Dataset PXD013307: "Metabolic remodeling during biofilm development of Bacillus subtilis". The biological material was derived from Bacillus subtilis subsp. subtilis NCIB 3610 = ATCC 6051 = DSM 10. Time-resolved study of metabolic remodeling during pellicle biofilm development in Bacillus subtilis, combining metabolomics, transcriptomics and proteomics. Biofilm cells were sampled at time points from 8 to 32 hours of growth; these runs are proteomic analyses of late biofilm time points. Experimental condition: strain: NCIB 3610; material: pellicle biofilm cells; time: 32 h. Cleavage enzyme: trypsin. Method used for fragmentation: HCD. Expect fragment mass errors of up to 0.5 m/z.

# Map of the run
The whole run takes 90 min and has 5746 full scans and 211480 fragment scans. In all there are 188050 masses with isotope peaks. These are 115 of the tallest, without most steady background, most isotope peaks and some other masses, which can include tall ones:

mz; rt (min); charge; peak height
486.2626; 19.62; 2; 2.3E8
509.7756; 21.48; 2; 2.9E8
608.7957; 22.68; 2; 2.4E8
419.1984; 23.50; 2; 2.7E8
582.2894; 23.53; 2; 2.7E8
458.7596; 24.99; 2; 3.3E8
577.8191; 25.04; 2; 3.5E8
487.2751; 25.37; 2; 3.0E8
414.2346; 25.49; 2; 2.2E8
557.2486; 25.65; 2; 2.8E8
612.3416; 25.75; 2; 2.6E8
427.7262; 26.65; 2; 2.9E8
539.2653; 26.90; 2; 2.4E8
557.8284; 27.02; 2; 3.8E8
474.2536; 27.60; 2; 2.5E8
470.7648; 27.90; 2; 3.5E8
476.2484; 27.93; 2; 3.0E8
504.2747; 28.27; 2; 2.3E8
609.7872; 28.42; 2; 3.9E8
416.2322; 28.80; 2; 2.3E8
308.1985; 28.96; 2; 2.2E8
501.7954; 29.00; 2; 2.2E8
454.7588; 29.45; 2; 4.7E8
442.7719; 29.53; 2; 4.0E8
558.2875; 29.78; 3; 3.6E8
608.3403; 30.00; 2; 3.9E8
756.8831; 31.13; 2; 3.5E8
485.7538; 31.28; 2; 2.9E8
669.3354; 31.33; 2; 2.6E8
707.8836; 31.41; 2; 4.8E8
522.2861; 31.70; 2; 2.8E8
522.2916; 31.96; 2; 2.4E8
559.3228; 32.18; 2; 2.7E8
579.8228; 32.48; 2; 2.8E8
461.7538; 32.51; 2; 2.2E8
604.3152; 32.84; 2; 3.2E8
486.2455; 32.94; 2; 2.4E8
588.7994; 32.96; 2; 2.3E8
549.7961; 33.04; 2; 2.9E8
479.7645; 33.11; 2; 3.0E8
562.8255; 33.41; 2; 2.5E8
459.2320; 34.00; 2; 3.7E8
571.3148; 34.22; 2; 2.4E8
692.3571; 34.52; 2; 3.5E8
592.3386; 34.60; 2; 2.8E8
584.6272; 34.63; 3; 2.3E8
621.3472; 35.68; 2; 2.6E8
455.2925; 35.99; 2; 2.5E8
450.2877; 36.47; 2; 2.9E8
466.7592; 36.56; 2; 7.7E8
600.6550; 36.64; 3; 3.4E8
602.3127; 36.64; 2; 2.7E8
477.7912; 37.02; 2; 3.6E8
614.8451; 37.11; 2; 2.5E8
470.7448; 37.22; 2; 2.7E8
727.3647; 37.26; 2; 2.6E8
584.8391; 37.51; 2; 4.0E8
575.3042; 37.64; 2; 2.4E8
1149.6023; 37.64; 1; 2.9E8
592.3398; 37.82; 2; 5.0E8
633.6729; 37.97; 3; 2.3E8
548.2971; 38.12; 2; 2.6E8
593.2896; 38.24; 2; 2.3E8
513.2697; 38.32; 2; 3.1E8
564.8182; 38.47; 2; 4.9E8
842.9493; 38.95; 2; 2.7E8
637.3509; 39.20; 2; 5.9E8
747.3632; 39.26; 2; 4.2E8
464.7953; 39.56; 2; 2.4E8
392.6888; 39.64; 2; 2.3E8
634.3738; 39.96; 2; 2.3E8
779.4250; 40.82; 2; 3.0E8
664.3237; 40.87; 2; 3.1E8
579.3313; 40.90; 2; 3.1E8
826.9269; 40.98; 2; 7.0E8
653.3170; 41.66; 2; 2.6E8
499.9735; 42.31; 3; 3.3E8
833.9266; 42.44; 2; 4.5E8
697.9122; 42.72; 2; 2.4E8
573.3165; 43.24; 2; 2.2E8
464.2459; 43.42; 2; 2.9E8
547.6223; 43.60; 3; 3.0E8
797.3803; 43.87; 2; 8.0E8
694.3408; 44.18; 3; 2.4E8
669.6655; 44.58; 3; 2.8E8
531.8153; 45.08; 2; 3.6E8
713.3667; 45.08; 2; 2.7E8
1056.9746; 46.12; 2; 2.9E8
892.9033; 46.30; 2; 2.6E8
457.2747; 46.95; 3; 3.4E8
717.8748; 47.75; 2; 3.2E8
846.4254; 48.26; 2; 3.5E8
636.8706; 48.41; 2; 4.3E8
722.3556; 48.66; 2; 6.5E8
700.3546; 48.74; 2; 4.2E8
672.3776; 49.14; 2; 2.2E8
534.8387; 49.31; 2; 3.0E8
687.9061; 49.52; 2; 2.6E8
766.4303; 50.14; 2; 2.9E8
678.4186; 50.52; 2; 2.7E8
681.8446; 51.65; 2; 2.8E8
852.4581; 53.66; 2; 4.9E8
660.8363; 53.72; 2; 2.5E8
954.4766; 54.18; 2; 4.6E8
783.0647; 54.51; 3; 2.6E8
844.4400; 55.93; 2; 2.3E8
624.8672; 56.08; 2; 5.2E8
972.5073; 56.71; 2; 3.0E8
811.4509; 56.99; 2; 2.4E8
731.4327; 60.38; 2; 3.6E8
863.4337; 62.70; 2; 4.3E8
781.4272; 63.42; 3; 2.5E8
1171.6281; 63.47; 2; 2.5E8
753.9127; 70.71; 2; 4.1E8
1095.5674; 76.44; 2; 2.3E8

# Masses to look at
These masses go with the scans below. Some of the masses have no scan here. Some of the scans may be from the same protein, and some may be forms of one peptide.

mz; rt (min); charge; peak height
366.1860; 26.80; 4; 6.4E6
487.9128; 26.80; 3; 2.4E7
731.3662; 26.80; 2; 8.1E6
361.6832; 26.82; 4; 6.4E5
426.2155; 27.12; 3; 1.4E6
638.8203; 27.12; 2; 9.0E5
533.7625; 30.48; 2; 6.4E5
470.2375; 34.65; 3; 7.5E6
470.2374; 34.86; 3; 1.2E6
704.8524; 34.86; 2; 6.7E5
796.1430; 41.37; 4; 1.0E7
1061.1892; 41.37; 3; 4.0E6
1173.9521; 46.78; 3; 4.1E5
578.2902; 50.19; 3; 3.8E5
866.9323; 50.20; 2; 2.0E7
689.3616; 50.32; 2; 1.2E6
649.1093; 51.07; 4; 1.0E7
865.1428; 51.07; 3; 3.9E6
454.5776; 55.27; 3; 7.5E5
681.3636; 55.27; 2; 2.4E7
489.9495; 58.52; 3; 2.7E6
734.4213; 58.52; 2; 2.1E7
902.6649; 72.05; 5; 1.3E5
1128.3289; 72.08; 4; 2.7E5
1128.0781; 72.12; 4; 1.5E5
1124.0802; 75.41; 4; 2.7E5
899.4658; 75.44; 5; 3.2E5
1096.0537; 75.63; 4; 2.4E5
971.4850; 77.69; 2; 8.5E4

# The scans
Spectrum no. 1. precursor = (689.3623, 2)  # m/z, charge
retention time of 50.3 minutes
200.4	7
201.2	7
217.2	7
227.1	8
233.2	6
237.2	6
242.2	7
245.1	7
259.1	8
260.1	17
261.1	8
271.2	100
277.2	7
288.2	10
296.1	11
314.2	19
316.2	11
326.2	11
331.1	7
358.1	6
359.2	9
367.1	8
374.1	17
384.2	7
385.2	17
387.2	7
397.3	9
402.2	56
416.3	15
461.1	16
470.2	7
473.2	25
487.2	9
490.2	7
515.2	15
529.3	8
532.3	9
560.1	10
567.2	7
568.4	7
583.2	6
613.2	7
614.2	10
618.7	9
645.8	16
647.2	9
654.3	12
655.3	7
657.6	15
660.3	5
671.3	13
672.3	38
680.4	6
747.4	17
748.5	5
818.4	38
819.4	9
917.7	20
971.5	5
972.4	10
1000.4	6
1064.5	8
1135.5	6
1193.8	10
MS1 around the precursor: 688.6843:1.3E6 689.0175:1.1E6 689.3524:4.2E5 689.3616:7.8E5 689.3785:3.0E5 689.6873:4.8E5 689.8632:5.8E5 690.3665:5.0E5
Marked peaks:
  242.2 y2-H2O
  260.1 y2
  296.1 b3-H2O
  314.2 b3
  359.2 y3
  374.1 y7^2
  416.3 y4
  461.1 b4
  529.3 y5
  560.1 b5
  613.2 b6-H2O
  645.8 y12^2
  660.3 y6
  680.4 precursor-H2O^2
  747.4 y7
  748.5 y7 isotope
  818.4 y8
  819.4 y8 isotope
  1064.5 y10
Proposed peptide: SPEM(+15.99)VASMLGVLK - 99%
From: Dimodular nonribosomal peptide synthase (dhbF, P45745)

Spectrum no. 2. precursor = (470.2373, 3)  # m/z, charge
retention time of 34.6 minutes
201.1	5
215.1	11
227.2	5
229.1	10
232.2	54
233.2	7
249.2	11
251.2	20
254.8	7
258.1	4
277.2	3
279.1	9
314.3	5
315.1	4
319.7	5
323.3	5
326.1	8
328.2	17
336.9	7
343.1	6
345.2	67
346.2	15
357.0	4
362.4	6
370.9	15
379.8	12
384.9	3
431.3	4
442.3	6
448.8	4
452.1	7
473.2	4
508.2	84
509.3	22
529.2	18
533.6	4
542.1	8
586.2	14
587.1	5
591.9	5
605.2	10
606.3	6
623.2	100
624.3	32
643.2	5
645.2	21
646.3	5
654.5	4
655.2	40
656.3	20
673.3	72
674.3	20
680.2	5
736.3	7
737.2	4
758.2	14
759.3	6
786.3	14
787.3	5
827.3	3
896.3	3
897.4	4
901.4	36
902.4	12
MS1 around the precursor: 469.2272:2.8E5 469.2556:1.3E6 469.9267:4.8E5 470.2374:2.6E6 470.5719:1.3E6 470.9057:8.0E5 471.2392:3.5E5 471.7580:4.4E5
Marked peaks:
  215.1 y2-NH3
  232.2 y2
  326.1 b2-NH3
  328.2 b6-H2O^2 or y3-NH3
  343.1 b2
  345.2 y3
  508.2 y4
  509.3 y4 isotope
  529.2 b4
  533.6 y10^2
  586.2 b5
  587.1 b5 isotope
  605.2 y5-H2O
  623.2 y5
  624.3 y5 isotope
  655.2 b6-H2O
  656.3 b6-H2O isotope
  673.3 b6
  674.3 b6 isotope
  736.3 y6
  737.2 y6 isotope
  786.3 b7
  787.3 b7 isotope
  901.4 b8
  902.4 b8 isotope
Proposed peptide: WRADGSLDYIGR - 99%
From: Dimodular nonribosomal peptide synthase (dhbF, P45745)

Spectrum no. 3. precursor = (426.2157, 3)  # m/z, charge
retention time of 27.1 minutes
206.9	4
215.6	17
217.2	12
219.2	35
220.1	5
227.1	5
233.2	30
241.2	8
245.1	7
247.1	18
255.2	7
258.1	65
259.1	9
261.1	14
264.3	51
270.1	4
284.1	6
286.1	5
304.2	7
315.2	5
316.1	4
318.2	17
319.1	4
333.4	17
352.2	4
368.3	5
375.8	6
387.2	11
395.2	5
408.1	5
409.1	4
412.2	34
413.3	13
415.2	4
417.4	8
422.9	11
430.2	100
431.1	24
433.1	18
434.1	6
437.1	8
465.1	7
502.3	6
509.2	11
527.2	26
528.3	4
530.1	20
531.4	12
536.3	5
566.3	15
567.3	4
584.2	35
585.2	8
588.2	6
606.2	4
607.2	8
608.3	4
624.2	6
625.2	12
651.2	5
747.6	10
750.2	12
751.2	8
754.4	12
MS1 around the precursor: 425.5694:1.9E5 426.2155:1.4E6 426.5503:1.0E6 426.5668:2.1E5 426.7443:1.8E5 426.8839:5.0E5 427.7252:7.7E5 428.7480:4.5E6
Marked peaks:
  215.6 y4^2
  219.2 a2
  247.1 b2
  258.1 y2-H2O
  264.3 y5^2
  318.2 b3
  412.2 y4-H2O
  413.3 y4-H2O isotope
  422.9 y8^2
  430.2 y4
  431.1 y4 isotope
  433.1 b4
  434.1 b4 isotope
  509.2 y5-H2O
  527.2 y5
  528.3 y5 isotope
  530.1 b5
  566.3 y6-H2O
  584.2 y6
  585.2 y6 isotope
  750.2 b7
Proposed peptide: FVADPYGPPGTR - 99%
From: Dimodular nonribosomal peptide synthase (dhbF, P45745)

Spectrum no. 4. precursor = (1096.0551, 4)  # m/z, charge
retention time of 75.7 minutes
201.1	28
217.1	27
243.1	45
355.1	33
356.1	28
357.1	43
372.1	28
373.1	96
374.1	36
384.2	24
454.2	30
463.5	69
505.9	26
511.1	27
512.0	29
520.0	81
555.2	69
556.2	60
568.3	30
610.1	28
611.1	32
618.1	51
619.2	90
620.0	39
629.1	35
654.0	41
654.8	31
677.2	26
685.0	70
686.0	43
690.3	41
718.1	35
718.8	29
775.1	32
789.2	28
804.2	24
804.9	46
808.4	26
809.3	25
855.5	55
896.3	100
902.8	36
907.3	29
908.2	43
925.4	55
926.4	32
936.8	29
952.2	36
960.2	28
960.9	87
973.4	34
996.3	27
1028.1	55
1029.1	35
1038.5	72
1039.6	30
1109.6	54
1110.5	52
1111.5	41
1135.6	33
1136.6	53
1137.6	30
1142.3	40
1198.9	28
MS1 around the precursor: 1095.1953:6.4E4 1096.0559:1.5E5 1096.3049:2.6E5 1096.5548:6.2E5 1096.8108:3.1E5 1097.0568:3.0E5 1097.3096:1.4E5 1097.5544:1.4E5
Marked peaks:
  373.1 y3
  463.5 b8^2
  520.0 b9^2
  555.2 b10^2
  685.0 b12^2
  690.3 y6
  789.2 y7
  925.4 b8
  926.4 b8 isotope
  936.8 b16^2
  973.4 y9
  1028.1 y18^2
  1038.5 b9
  1039.6 b9 isotope
  1109.6 b10
  1110.5 y10
  1111.5 y10 isotope
Proposed peptide: ETIREPQALAQMIENFDINIM(+15.99)QATPTLWHALVTSEPEK - 85%; else ETIREPQALAQM(+15.99)IENFDINIMQATPTLWHALVTSEPEK - 5%
The doubt is over which residue is modified.
From: Dimodular nonribosomal peptide synthase (dhbF, P45745)

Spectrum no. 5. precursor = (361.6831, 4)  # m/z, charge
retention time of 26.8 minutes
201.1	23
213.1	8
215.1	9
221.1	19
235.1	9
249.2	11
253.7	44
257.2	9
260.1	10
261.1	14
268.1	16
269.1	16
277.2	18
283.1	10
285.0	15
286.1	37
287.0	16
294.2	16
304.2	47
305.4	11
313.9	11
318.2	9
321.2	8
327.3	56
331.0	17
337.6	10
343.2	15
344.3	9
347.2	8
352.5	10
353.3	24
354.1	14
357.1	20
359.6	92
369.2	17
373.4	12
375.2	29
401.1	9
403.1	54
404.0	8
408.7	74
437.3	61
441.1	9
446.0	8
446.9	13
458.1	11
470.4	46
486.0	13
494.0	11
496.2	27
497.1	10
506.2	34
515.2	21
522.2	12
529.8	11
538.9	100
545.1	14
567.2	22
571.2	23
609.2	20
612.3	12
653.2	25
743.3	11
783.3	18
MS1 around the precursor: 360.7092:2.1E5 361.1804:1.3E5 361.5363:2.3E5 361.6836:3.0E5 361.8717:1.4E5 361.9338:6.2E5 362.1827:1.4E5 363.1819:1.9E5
Marked peaks:
  221.1 b2
  304.2 y2
  359.6 y9^3
  375.2 y3
  408.7 y10^3
  437.3 b7^2
  458.1 y4
  470.4 y8^2
  494.0 b8^2
  538.9 y9^2
  571.2 y5 or b10^2
  612.3 y10^2
  783.3 y7
Proposed peptide: GYFHRPDLT(-18.01)AER - 75%; else GYFHRPDLTAE(-18.01)R - 10%
The doubt is over which residue is modified.
From: Dimodular nonribosomal peptide synthase (dhbF, P45745)

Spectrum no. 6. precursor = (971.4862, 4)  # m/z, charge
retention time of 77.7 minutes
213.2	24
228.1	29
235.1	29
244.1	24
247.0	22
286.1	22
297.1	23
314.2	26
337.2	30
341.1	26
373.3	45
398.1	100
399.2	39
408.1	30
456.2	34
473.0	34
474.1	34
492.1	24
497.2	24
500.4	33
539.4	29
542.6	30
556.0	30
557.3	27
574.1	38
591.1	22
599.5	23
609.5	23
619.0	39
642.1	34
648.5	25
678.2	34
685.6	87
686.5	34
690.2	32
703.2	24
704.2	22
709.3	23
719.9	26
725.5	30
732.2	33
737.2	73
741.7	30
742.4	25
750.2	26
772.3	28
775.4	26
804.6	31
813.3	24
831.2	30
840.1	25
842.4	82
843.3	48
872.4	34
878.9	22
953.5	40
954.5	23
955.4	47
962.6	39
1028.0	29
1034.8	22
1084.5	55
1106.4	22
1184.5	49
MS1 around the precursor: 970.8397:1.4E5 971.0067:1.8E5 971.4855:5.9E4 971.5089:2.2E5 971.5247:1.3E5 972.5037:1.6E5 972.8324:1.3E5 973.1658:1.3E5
Marked peaks:
  337.2 b3-H2O
  373.3 y3
  539.4 b5
  556.0 y10^2
  690.2 y6
  772.3 y7-NH3
  804.6 y14^2
  1028.0 y18^2
  1084.5 y19^2
Proposed peptide: EPQALAQMIENFDINIM(+15.99)QATPTLWHALVTSEPEK at M+1 - 80%
From: Dimodular nonribosomal peptide synthase (dhbF, P45745), if the peptide is right

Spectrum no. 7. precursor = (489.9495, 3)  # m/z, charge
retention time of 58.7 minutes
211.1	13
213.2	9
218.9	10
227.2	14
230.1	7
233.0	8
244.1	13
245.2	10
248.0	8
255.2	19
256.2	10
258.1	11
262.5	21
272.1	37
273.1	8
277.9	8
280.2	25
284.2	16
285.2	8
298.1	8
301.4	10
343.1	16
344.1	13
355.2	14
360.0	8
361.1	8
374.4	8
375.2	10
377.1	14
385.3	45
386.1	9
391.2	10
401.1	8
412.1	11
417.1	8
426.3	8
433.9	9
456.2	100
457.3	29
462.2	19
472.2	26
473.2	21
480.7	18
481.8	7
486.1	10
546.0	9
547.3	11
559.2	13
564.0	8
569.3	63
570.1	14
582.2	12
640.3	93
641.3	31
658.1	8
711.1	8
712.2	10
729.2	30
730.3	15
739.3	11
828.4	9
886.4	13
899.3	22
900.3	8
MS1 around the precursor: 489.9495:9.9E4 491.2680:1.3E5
Marked peaks:
  272.1 y2
  385.3 y3
  386.1 y3 isotope
  456.2 y4
  457.3 y4 isotope
  569.3 y5
  570.1 y5 isotope
  582.2 b6
  640.3 y6
  641.3 y6 isotope
  729.2 b7
  730.3 b7 isotope
  739.3 y7
  828.4 b8
  886.4 y8
  899.3 b9
  900.3 b9 isotope
Proposed peptide: GIGPEQFVALALPR - 99%
From: Dimodular nonribosomal peptide synthase (dhbF, P45745)

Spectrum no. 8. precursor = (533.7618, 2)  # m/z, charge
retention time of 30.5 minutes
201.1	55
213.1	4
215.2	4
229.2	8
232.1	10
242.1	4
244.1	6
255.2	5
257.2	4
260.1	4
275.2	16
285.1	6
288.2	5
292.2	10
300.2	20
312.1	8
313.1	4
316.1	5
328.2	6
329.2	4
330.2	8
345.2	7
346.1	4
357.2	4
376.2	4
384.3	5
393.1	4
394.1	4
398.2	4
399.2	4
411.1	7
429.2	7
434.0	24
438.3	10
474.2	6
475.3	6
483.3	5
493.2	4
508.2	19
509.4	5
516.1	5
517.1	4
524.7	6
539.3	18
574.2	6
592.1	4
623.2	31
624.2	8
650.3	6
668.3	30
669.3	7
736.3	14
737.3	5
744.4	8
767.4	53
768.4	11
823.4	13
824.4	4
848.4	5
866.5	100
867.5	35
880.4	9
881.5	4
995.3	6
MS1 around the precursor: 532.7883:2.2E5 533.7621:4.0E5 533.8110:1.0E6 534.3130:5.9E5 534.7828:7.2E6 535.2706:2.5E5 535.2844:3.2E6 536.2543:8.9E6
Compared with scan 2, the neutral mass is about 342.18 Da lighter. Recurring here: that scan's y2, y3, y4, y5 and y6. Moved by the same mass: scan 2's b5 to 244.1 (b3 here).
Marked peaks:
  232.1 y2
  244.1 b3
  312.1 y5^2
  328.2 y3-NH3
  345.2 y3
  508.2 y4
  509.4 y4 isotope
  524.7 precursor-H2O^2
  623.2 y5
  624.2 y5 isotope
  736.3 y6
  737.3 y6 isotope
  823.4 y7
  824.4 y7 isotope
  880.4 y8
  881.5 y8 isotope
Proposed peptide: ADGSLDYIGR - 90%
From: Dimodular nonribosomal peptide synthase (dhbF, P45745)

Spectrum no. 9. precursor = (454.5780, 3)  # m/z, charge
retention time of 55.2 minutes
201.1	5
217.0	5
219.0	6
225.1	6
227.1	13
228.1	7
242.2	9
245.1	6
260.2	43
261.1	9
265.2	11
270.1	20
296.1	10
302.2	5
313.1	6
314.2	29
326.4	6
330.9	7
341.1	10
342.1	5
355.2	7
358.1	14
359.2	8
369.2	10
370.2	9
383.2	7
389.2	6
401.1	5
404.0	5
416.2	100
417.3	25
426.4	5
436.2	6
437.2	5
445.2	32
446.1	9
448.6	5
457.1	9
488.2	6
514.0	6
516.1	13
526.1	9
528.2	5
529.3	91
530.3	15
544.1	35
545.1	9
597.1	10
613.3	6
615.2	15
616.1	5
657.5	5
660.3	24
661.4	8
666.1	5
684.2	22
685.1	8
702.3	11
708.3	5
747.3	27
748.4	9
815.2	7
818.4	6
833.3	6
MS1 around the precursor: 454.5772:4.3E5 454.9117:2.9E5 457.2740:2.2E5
Against scan 1, this peptide measures about 16.00 Da lighter. Shared peaks include that scan's b3, y2, y4, y5, y6, y7 and y8. Moved by the same mass: that scan's b4 to 445.2, b5 to 544.1.
Marked peaks:
  242.2 y2-H2O
  260.2 y2
  265.2 y5^2
  296.1 b3-H2O
  314.2 b3
  416.2 y4
  445.2 b4
  446.1 b4 isotope
  526.1 b5-H2O
  529.3 y5
  530.3 y5 isotope
  544.1 b5
  545.1 b5 isotope
  615.2 b6
  616.1 b6 isotope
  660.3 y6
  661.4 y6 isotope
  702.3 b7
  747.3 y7
  748.4 y7 isotope
  815.2 b8-H2O
  818.4 y8
  833.3 b8
Proposed peptide: SPEMVASMLGVLK - 99%
From: Dimodular nonribosomal peptide synthase (dhbF, P45745)

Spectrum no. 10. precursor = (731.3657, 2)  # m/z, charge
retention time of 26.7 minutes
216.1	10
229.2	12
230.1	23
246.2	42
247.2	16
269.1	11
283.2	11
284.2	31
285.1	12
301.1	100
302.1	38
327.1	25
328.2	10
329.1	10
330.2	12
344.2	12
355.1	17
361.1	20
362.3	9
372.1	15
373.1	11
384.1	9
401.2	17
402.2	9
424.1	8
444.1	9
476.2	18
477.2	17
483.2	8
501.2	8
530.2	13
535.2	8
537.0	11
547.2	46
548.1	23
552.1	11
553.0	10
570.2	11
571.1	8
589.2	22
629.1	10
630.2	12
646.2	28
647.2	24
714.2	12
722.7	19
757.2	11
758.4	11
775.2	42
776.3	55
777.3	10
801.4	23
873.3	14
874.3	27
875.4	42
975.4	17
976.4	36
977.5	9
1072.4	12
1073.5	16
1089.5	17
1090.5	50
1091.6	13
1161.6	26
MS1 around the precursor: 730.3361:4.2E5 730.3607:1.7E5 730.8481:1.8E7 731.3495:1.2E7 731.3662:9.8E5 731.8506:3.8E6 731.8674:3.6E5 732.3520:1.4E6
Marked peaks:
  401.2 y7^2
  476.2 y4
  589.2 y5
  758.4 b6
  801.4 y7
  873.3 b7
Proposed peptide: GYFHRPDLTAER - 60%
From: Dimodular nonribosomal peptide synthase (dhbF, P45745), if the peptide is right

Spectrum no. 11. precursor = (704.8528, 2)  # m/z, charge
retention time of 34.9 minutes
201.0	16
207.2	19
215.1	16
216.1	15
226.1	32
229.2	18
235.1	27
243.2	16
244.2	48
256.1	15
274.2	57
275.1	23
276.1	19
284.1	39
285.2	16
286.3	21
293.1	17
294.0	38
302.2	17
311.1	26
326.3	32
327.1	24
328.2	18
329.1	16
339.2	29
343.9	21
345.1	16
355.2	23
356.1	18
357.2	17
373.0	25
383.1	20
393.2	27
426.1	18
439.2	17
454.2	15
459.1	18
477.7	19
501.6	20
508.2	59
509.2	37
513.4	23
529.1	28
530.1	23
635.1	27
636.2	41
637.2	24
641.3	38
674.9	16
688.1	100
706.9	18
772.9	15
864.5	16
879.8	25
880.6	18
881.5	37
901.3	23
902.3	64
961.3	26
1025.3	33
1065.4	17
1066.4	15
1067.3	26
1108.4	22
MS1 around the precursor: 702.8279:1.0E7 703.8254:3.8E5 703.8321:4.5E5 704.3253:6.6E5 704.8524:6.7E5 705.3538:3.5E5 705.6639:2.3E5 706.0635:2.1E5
The same neutral mass as scan 2, at another charge and at about the same time. Shared peaks include that scan's b4, b8, y3 and y4.
Marked peaks:
  215.1 y2-NH3
  326.3 b2-NH3
  345.1 y3
  508.2 y4
  529.1 b4
  901.3 b8
Proposed peptide: WRADGSLDYIGR - 90%
From: Dimodular nonribosomal peptide synthase (dhbF, P45745)

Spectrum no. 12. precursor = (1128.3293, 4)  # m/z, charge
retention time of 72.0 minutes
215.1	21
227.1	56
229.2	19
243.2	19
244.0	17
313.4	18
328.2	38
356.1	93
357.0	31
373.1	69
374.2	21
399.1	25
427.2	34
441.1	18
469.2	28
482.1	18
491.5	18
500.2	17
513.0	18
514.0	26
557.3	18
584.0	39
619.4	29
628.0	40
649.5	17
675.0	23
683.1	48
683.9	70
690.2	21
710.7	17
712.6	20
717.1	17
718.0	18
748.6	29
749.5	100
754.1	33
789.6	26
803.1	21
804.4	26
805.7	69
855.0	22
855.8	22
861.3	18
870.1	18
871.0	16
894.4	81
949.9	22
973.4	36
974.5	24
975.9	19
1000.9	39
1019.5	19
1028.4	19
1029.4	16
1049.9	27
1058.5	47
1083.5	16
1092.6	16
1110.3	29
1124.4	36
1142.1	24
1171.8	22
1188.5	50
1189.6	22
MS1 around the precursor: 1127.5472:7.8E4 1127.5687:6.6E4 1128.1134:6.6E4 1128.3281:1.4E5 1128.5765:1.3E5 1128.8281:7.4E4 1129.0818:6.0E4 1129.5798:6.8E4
Marked peaks:
  373.1 y3
  374.2 y3 isotope
  584.0 b10^2
  619.4 b11^2
  690.2 y6
  804.4 y14^2
  805.7 b14^2
  855.0 y15^2
  870.1 b15^2
  973.4 y9
  974.5 y9 isotope
  1000.9 b17^2 or b26^3
  1092.6 y10-H2O
  1110.3 y10
  1171.8 b20^2
Proposed peptide: KETIREPQALAQMIENFDINIM(+15.99)QATPTLWHALVTSEPEK at M+1 - 70%; else KETIREPQALAQ(+0.98)MIENFDINIM(+15.99)QATPTLWHALVTSEPEK - 15%; else KETIREPQALAQMIEN(+0.98)FDINIM(+15.99)QATPTLWHALVTSEPEK - 5%
Deamidation and a 13C precursor both add about 1 Da.
From: Dimodular nonribosomal peptide synthase (dhbF, P45745)

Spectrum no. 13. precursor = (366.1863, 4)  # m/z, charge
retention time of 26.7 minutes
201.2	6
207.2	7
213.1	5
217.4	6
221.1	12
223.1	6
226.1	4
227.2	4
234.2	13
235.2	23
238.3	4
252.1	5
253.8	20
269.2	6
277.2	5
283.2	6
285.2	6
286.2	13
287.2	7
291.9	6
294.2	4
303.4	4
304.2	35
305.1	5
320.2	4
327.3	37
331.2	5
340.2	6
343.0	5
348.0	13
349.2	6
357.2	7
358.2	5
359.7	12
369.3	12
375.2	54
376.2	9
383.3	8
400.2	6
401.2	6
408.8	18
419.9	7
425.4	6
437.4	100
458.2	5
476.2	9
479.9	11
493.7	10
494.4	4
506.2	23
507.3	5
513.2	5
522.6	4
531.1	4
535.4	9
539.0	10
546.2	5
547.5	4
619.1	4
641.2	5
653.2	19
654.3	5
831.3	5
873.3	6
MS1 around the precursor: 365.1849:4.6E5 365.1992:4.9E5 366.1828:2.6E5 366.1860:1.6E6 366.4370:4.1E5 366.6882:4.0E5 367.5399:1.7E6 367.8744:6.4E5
Marked peaks:
  221.1 b2
  304.2 y2
  340.2 a3
  375.2 y3
  376.2 y3 isotope
  437.4 b7^2
  476.2 y4
  493.7 b8^2
  535.4 b9-H2O^2
  539.0 y9-H2O^2
  873.3 b7
Proposed peptide: GYFHRPDLTAER - 99%
From: Dimodular nonribosomal peptide synthase (dhbF, P45745)

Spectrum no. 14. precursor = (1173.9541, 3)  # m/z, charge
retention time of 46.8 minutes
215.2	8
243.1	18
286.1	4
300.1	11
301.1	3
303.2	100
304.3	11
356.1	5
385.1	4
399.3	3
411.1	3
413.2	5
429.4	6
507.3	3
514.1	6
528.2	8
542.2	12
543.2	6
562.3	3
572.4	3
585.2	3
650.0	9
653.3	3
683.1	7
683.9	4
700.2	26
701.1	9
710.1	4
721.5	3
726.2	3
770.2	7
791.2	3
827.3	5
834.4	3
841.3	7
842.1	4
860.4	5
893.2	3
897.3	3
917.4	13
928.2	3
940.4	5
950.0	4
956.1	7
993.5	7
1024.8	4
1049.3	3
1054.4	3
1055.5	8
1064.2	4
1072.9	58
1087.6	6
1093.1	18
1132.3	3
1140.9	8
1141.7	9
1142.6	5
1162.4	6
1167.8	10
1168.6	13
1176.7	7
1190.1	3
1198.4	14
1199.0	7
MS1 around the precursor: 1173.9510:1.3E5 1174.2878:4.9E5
Marked peaks:
  243.1 b2
  286.1 y2-NH3
  303.2 y2
  356.1 b3
  413.2 b4
  542.2 b5
  543.2 b5 isotope
  572.4 y5
  650.0 y11^2
  700.2 y6
  701.1 y6 isotope
  841.3 b8
  917.4 b17-H2O^2 or y25^3
  940.4 b9
  1072.9 y19^2 or b30^3
  1093.1 y30^3
  1167.8 precursor-H2O^3
  1198.4 y21^2
Proposed peptide: IELGEIDAVLANHPHIEQAAVVVREDQPGDKR at M+1 - 80%
From: Dimodular nonribosomal peptide synthase (dhbF, P45745), if the peptide is right

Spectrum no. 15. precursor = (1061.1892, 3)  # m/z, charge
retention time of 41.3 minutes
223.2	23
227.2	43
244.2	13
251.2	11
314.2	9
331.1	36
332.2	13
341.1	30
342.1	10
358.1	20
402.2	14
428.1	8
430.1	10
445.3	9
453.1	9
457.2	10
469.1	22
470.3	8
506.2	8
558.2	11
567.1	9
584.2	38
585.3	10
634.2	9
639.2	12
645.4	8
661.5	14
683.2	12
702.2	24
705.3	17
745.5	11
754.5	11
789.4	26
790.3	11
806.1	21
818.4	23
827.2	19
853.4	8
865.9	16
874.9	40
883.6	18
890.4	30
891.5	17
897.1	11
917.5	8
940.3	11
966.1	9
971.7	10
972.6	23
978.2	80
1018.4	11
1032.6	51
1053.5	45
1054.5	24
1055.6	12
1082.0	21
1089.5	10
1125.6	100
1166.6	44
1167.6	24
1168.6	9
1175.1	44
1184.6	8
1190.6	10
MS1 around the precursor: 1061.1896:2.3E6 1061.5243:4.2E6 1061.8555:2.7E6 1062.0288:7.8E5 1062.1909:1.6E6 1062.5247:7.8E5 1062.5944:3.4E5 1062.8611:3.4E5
Marked peaks:
  244.2 y2
  251.2 b2
  457.2 y4
  558.2 y5
  584.2 y11^2
  645.4 y6
  702.2 y7 or b6-NH3
  789.4 y8
  790.3 y8 isotope
  806.1 y15^2
  874.9 y16^2
  890.4 y9
  891.5 y9 isotope
  1053.5 y10
  1054.5 y10 isotope
  1082.0 y20^2
  1166.6 y11
  1167.6 y11 isotope
  1175.1 y22^2
Proposed peptide: YSPENQDVSVSLDHPAYIIYTSGSTGRPK - 99%
From: Dimodular nonribosomal peptide synthase (dhbF, P45745)

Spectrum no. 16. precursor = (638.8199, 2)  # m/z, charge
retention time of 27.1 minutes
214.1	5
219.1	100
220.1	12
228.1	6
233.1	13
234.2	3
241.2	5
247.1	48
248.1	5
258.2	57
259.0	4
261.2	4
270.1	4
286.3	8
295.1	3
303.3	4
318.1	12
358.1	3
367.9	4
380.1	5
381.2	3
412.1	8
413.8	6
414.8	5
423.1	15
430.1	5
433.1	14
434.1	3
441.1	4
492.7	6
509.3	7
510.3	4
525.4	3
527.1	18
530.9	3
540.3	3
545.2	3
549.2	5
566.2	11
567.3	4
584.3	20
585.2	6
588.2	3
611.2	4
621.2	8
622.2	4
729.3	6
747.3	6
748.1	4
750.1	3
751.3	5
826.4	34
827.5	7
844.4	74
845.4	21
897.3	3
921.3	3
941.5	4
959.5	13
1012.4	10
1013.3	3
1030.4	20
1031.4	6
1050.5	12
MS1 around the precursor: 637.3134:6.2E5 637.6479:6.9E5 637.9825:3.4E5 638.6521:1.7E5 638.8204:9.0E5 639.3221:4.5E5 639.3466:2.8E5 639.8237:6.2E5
Same neutral mass as scan 3, at another charge and at about the same time. The peaks in common include that scan's b2, b3, b4, y4, y5, y6 and y8^2.
Marked peaks:
  219.1 a2
  247.1 b2
  258.2 y2-H2O
  318.1 b3
  412.1 y4-H2O
  423.1 y8^2
  430.1 y4
  433.1 b4
  434.1 b4 isotope
  509.3 y5-H2O
  527.1 y5
  566.2 y6-H2O
  584.3 y6
  585.2 y6 isotope
  729.3 y7-H2O
  747.3 y7
  826.4 y8-H2O
  827.5 y8-H2O isotope
  844.4 y8
  845.4 y8 isotope
  959.5 y9
  1012.4 y10-H2O
  1013.3 y10-H2O isotope
  1030.4 y10
  1031.4 y10 isotope
Proposed peptide: FVADPYGPPGTR - 99%
From: Dimodular nonribosomal peptide synthase (dhbF, P45745)

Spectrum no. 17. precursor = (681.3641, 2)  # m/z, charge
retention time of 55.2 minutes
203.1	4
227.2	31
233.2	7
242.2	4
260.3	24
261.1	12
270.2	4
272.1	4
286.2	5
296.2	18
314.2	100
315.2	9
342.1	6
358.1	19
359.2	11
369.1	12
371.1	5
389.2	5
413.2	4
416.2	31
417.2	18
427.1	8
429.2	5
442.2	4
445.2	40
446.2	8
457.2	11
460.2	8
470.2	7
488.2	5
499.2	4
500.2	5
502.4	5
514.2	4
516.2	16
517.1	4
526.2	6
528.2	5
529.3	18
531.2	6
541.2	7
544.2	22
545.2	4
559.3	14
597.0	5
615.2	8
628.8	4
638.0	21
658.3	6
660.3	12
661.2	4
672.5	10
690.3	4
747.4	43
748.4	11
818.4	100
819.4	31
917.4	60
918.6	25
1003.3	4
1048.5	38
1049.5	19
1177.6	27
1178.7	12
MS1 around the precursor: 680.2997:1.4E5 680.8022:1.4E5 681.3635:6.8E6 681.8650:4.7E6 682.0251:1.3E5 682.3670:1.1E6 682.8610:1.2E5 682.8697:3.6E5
The same neutral mass as scan 9, at another charge and at about the same time. Shared peaks include that scan's b5, b6, y2, y4, y5, y6, y7 and y8.
Marked peaks:
  242.2 y2-H2O
  260.3 y2
  286.2 a3
  296.2 b3-H2O
  314.2 b3
  342.1 y3-NH3
  359.2 y3
  416.2 y4
  427.1 b4-H2O
  445.2 b4
  446.2 b4 isotope
  516.2 a5
  526.2 b5-H2O
  529.3 y5
  544.2 b5
  545.2 b5 isotope
  615.2 b6
  628.8 y12-H2O^2
  638.0 y12^2
  660.3 y6
  661.2 y6 isotope
  672.5 precursor-H2O^2
  747.4 y7
  748.4 y7 isotope
  818.4 y8
  819.4 y8 isotope
  917.4 y9
  918.6 y9 isotope
  1003.3 b10
  1048.5 y10
  1049.5 y10 isotope
  1177.6 y11
  1178.7 y11 isotope
Proposed peptide: SPEMVASMLGVLK - 99%
From: Dimodular nonribosomal peptide synthase (dhbF, P45745)

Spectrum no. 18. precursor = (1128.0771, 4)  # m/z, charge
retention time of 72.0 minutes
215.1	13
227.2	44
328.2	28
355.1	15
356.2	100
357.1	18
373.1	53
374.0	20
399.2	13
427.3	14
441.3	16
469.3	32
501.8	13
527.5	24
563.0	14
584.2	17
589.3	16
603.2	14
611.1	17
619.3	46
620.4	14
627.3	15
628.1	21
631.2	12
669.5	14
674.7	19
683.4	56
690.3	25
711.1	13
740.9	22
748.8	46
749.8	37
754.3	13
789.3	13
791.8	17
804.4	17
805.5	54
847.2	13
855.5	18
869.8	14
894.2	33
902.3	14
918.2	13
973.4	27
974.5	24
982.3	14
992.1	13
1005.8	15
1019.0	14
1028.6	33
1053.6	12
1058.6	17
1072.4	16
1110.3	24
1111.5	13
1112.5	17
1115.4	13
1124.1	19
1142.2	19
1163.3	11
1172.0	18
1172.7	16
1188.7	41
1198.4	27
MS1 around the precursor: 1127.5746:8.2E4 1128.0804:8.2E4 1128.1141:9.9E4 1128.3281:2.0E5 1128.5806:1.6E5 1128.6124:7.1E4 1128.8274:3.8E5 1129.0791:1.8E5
Relative to scan 4, this peptide measures about 128.09 Da heavier. Recurring here: that scan's y3, y6, y7, y9 and y10. Shifted by that mass, divided by the ion's charge: that scan's b8 to 1053.6 (b9 here), b8^2 to 527.5 (b9^2 here), b10^2 to 619.3 (b11^2 here), b12^2 to 748.8 (b13^2 here).
Marked peaks:
  355.1 y3-H2O
  373.1 y3
  527.5 b9^2
  589.3 y5
  619.3 b11^2
  683.4 b12^2
  690.3 y6
  748.8 b13^2
  789.3 y7
  804.4 y14^2
  805.5 b14^2
  869.8 b15^2
  902.3 y8
  973.4 y9
  982.3 b8
  1053.6 b9
  1110.3 y10
  1115.4 y29^3
  1172.0 b20^2
  1198.4 y21^2
Proposed peptide: KETIREPQALAQMIENFDINIM(+15.99)QATPTLWHALVTSEPEK - 99%
From: Dimodular nonribosomal peptide synthase (dhbF, P45745)

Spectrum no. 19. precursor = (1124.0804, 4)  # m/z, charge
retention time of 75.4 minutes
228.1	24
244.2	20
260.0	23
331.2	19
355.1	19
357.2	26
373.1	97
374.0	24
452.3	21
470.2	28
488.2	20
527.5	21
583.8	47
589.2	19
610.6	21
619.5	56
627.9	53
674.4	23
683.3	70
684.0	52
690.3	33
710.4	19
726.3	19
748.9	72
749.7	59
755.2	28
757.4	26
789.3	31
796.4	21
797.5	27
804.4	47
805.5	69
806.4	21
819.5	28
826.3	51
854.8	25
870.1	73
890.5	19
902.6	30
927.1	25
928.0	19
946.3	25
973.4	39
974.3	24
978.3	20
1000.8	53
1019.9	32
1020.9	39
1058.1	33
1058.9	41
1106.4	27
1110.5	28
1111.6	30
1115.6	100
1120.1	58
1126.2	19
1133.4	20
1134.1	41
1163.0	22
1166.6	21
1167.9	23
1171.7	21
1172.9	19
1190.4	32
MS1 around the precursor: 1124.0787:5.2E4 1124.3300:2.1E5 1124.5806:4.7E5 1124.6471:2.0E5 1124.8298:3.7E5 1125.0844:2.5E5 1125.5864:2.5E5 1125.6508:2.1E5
Compared with scan 18, the neutral mass is about 15.99 Da lighter. Shared peaks include scan 18's b20^2, y3, y5, y6, y7, y9, y10 and y14^2. Shifted by that mass, divided by the ion's charge: scan 18's y21^2 to 1190.4.
Marked peaks:
  331.2 a3
  355.1 y3-H2O
  373.1 y3
  374.0 y3 isotope
  527.5 b9^2
  583.8 b10^2
  589.2 y5
  619.5 b11^2
  683.3 b12^2
  690.3 y6
  748.9 b13^2
  757.4 b6
  789.3 y7
  804.4 y14^2
  805.5 b14^2
  854.8 y15^2
  870.1 b15^2
  890.5 y16^2
  927.1 b16^2
  973.4 y9
  974.3 y9 isotope
  1019.9 y18^2
  1058.1 b18^2
  1110.5 y10
  1133.4 y20^2
  1166.6 b10
  1171.7 b20^2
  1190.4 y21^2
Proposed peptide: KETIREPQALAQMIENFDINIMQATPTLWHALVTSEPEK - 99%
From: Dimodular nonribosomal peptide synthase (dhbF, P45745)

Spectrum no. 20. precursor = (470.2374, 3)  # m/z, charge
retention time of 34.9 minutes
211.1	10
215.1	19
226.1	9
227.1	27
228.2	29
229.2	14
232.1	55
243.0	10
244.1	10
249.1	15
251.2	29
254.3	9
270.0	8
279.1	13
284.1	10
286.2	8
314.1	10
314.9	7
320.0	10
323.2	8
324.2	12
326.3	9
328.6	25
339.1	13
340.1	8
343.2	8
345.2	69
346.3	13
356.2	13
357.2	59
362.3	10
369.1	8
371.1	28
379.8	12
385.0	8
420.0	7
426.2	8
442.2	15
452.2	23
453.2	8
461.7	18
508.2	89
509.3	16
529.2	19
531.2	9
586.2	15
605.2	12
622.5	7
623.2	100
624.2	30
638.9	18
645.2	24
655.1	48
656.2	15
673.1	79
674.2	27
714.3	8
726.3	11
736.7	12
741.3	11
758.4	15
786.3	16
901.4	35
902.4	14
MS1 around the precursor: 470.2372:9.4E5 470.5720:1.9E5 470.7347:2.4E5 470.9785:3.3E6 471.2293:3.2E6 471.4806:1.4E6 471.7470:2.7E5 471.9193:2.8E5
Same precursor as scan 2 and at about the same time. Recurring here: that scan's b5, b6, b7, b8, y2, y3, y4 and y5.
Marked peaks:
  232.1 y2
  343.2 b2
  345.2 y3
  369.1 y6^2
  508.2 y4
  509.3 y4 isotope
  529.2 b4
  586.2 b5
  623.2 y5
  624.2 y5 isotope
  673.1 b6
  674.2 b6 isotope
  786.3 b7
  901.4 b8
  902.4 b8 isotope
Proposed peptide: WRADGSLDYIGR - 99%
From: Dimodular nonribosomal peptide synthase (dhbF, P45745)

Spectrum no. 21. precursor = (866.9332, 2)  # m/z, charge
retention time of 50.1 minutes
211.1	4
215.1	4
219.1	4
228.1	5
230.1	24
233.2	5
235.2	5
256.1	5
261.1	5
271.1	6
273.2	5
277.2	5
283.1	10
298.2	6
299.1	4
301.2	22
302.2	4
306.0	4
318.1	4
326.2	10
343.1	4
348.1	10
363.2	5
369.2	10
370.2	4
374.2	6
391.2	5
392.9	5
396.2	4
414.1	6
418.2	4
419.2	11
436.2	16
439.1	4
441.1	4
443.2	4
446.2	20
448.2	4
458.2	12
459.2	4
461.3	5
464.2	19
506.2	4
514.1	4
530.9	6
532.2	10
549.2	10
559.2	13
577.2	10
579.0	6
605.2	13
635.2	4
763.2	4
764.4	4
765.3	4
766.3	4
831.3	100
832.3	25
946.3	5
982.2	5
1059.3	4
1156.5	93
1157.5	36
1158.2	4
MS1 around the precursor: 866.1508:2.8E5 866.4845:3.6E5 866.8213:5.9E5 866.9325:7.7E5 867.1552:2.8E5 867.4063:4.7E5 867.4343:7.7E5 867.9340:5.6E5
Marked peaks:
  230.1 b3
  283.1 b4-H2O
  301.2 b4
  343.1 y3-H2O
  436.2 a5
  441.1 y4-NH3
  446.2 b5-H2O
  458.2 y4
  459.2 y4 isotope
  464.2 b5
  549.2 a6
  559.2 b6-H2O
  577.2 b6
  605.2 y5
  635.2 y11^2
  831.3 y7
  832.3 y7 isotope
  946.3 y8
  1156.5 y10
  1157.5 y10 isotope
Proposed peptide: TGAAYLPLDPEFPADR - 99%
From: Dimodular nonribosomal peptide synthase (dhbF, P45745)

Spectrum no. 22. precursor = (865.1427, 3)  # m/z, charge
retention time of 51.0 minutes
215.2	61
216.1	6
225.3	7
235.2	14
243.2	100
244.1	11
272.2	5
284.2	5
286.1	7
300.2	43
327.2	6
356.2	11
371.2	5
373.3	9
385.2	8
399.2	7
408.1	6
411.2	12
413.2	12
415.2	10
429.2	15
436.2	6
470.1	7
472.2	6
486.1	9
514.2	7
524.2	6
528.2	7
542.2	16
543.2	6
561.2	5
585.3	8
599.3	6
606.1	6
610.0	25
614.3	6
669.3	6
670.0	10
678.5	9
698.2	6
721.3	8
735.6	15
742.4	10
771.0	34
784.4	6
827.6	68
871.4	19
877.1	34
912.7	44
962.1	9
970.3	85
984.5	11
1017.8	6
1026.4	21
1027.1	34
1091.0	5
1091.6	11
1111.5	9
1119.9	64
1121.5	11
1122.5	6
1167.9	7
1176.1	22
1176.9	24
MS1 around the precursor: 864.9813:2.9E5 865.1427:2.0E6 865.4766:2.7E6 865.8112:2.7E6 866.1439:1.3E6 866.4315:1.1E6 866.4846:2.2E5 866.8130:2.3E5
Marked peaks:
  215.2 a2
  243.2 b2
  272.2 y5^2
  356.2 b3
  373.3 y3
  385.2 a4
  413.2 b4
  472.2 y4
  524.2 b5-H2O
  542.2 b5
  610.0 y11^2
  614.3 y6
  678.5 y12^2
  735.6 y13^2
  742.4 y7
  771.0 y14^2
  827.6 y15^2
  871.4 y8
  877.1 y16^2
  912.7 y17^2
  970.3 y18^2
  984.5 y9
  1026.4 y19^2 or b19^2
  1111.5 b21^2
  1119.9 y21^2
  1121.5 y10
  1122.5 y10 isotope
  1176.1 y22^2
Proposed peptide: IELGEIDAVLANHPHIEQAAVVVR - 99%
From: Dimodular nonribosomal peptide synthase (dhbF, P45745)

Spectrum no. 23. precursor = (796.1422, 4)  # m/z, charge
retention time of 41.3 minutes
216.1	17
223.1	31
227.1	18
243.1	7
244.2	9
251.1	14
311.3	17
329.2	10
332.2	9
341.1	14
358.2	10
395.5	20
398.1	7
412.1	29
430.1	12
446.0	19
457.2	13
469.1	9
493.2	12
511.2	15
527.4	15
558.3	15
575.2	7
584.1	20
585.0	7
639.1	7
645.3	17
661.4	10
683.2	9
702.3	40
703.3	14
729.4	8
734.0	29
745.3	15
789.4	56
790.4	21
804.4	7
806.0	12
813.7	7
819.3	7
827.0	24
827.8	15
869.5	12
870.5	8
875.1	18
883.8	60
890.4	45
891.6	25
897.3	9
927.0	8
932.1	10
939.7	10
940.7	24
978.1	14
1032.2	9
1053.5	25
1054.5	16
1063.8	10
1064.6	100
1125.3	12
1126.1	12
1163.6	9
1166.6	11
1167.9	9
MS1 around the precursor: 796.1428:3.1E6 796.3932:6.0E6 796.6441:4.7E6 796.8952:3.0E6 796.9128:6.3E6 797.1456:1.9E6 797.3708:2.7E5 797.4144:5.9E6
Same neutral mass as scan 15, at another charge and at about the same time. Shared peaks include scan 15's y4, y5, y6, y8, y9, y10, y11 and y15^2.
Marked peaks:
  223.1 a2
  227.1 y2-NH3
  244.2 y2
  251.1 b2
  457.2 y4
  527.4 y10^2
  558.3 y5
  645.3 y6
  702.3 y7
  703.3 y7 isotope
  789.4 y8
  790.4 y8 isotope
  806.0 y15^2
  890.4 y9
  891.6 y9 isotope
  932.1 y17^2
  1032.2 y19^2
  1053.5 y10
  1054.5 y10 isotope
  1125.3 y21^2
  1166.6 y11
Proposed peptide: YSPENQDVSVSLDHPAYIIYTSGSTGRPK - 99%
From: Dimodular nonribosomal peptide synthase (dhbF, P45745)

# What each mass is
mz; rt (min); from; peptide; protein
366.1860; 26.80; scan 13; GYFHRPDLTAER; dhbF
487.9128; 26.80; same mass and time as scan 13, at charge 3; GYFHRPDLTAER; dhbF
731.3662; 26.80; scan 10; GYFHRPDLTAER (uncertain); dhbF, if the peptide is right
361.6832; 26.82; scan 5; GYFHRPDLT(-18.01)AER (site uncertain); dhbF
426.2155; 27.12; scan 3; FVADPYGPPGTR; dhbF
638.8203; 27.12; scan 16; FVADPYGPPGTR; dhbF
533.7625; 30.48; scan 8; ADGSLDYIGR; dhbF
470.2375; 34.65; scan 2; WRADGSLDYIGR; dhbF
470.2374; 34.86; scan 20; WRADGSLDYIGR; dhbF
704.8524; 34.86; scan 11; WRADGSLDYIGR; dhbF
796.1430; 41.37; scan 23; YSPENQDVSVSLDHPAYIIYTSGSTGRPK; dhbF
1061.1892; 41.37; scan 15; YSPENQDVSVSLDHPAYIIYTSGSTGRPK; dhbF
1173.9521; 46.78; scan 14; IELGEIDAVLANHPHIEQAAVVVREDQPGDKR at M+1 (uncertain); dhbF, if the peptide is right
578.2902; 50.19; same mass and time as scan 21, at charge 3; TGAAYLPLDPEFPADR; dhbF
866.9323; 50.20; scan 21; TGAAYLPLDPEFPADR; dhbF
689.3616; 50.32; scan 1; SPEM(+15.99)VASMLGVLK; dhbF
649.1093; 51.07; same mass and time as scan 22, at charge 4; IELGEIDAVLANHPHIEQAAVVVR; dhbF
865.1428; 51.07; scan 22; IELGEIDAVLANHPHIEQAAVVVR; dhbF
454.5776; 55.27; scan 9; SPEMVASMLGVLK; dhbF
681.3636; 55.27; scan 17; SPEMVASMLGVLK; dhbF
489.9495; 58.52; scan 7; GIGPEQFVALALPR; dhbF
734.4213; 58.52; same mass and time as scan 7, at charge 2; GIGPEQFVALALPR; dhbF
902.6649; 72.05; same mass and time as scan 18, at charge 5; KETIREPQALAQMIENFDINIM(+15.99)QATPTLWHALVTSEPEK; dhbF
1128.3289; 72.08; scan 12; KETIREPQALAQMIENFDINIM(+15.99)QATPTLWHALVTSEPEK at M+1 (uncertain); dhbF
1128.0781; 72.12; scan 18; KETIREPQALAQMIENFDINIM(+15.99)QATPTLWHALVTSEPEK; dhbF
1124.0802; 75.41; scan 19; KETIREPQALAQMIENFDINIMQATPTLWHALVTSEPEK; dhbF
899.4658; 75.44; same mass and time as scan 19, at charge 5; KETIREPQALAQMIENFDINIMQATPTLWHALVTSEPEK; dhbF
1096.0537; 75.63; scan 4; ETIREPQALAQMIENFDINIM(+15.99)QATPTLWHALVTSEPEK (site uncertain); dhbF
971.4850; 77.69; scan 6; EPQALAQMIENFDINIM(+15.99)QATPTLWHALVTSEPEK at M+1 (uncertain); dhbF, if the peptide is right

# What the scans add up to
- Scans 1, 2, 3, 4, 5, 7, 8, 9, 11, 12, 13, 15, 16, 17, 18, 19, 20, 21, 22 and 23: 11 peptides of Dimodular nonribosomal peptide synthase (dhbF, P45745). These scans cover residues 504-546, 592-620, 678-716, 809-832, 842-853 and 865-888 of its 2378 residues. Scans 6, 10 and 14 may belong here too.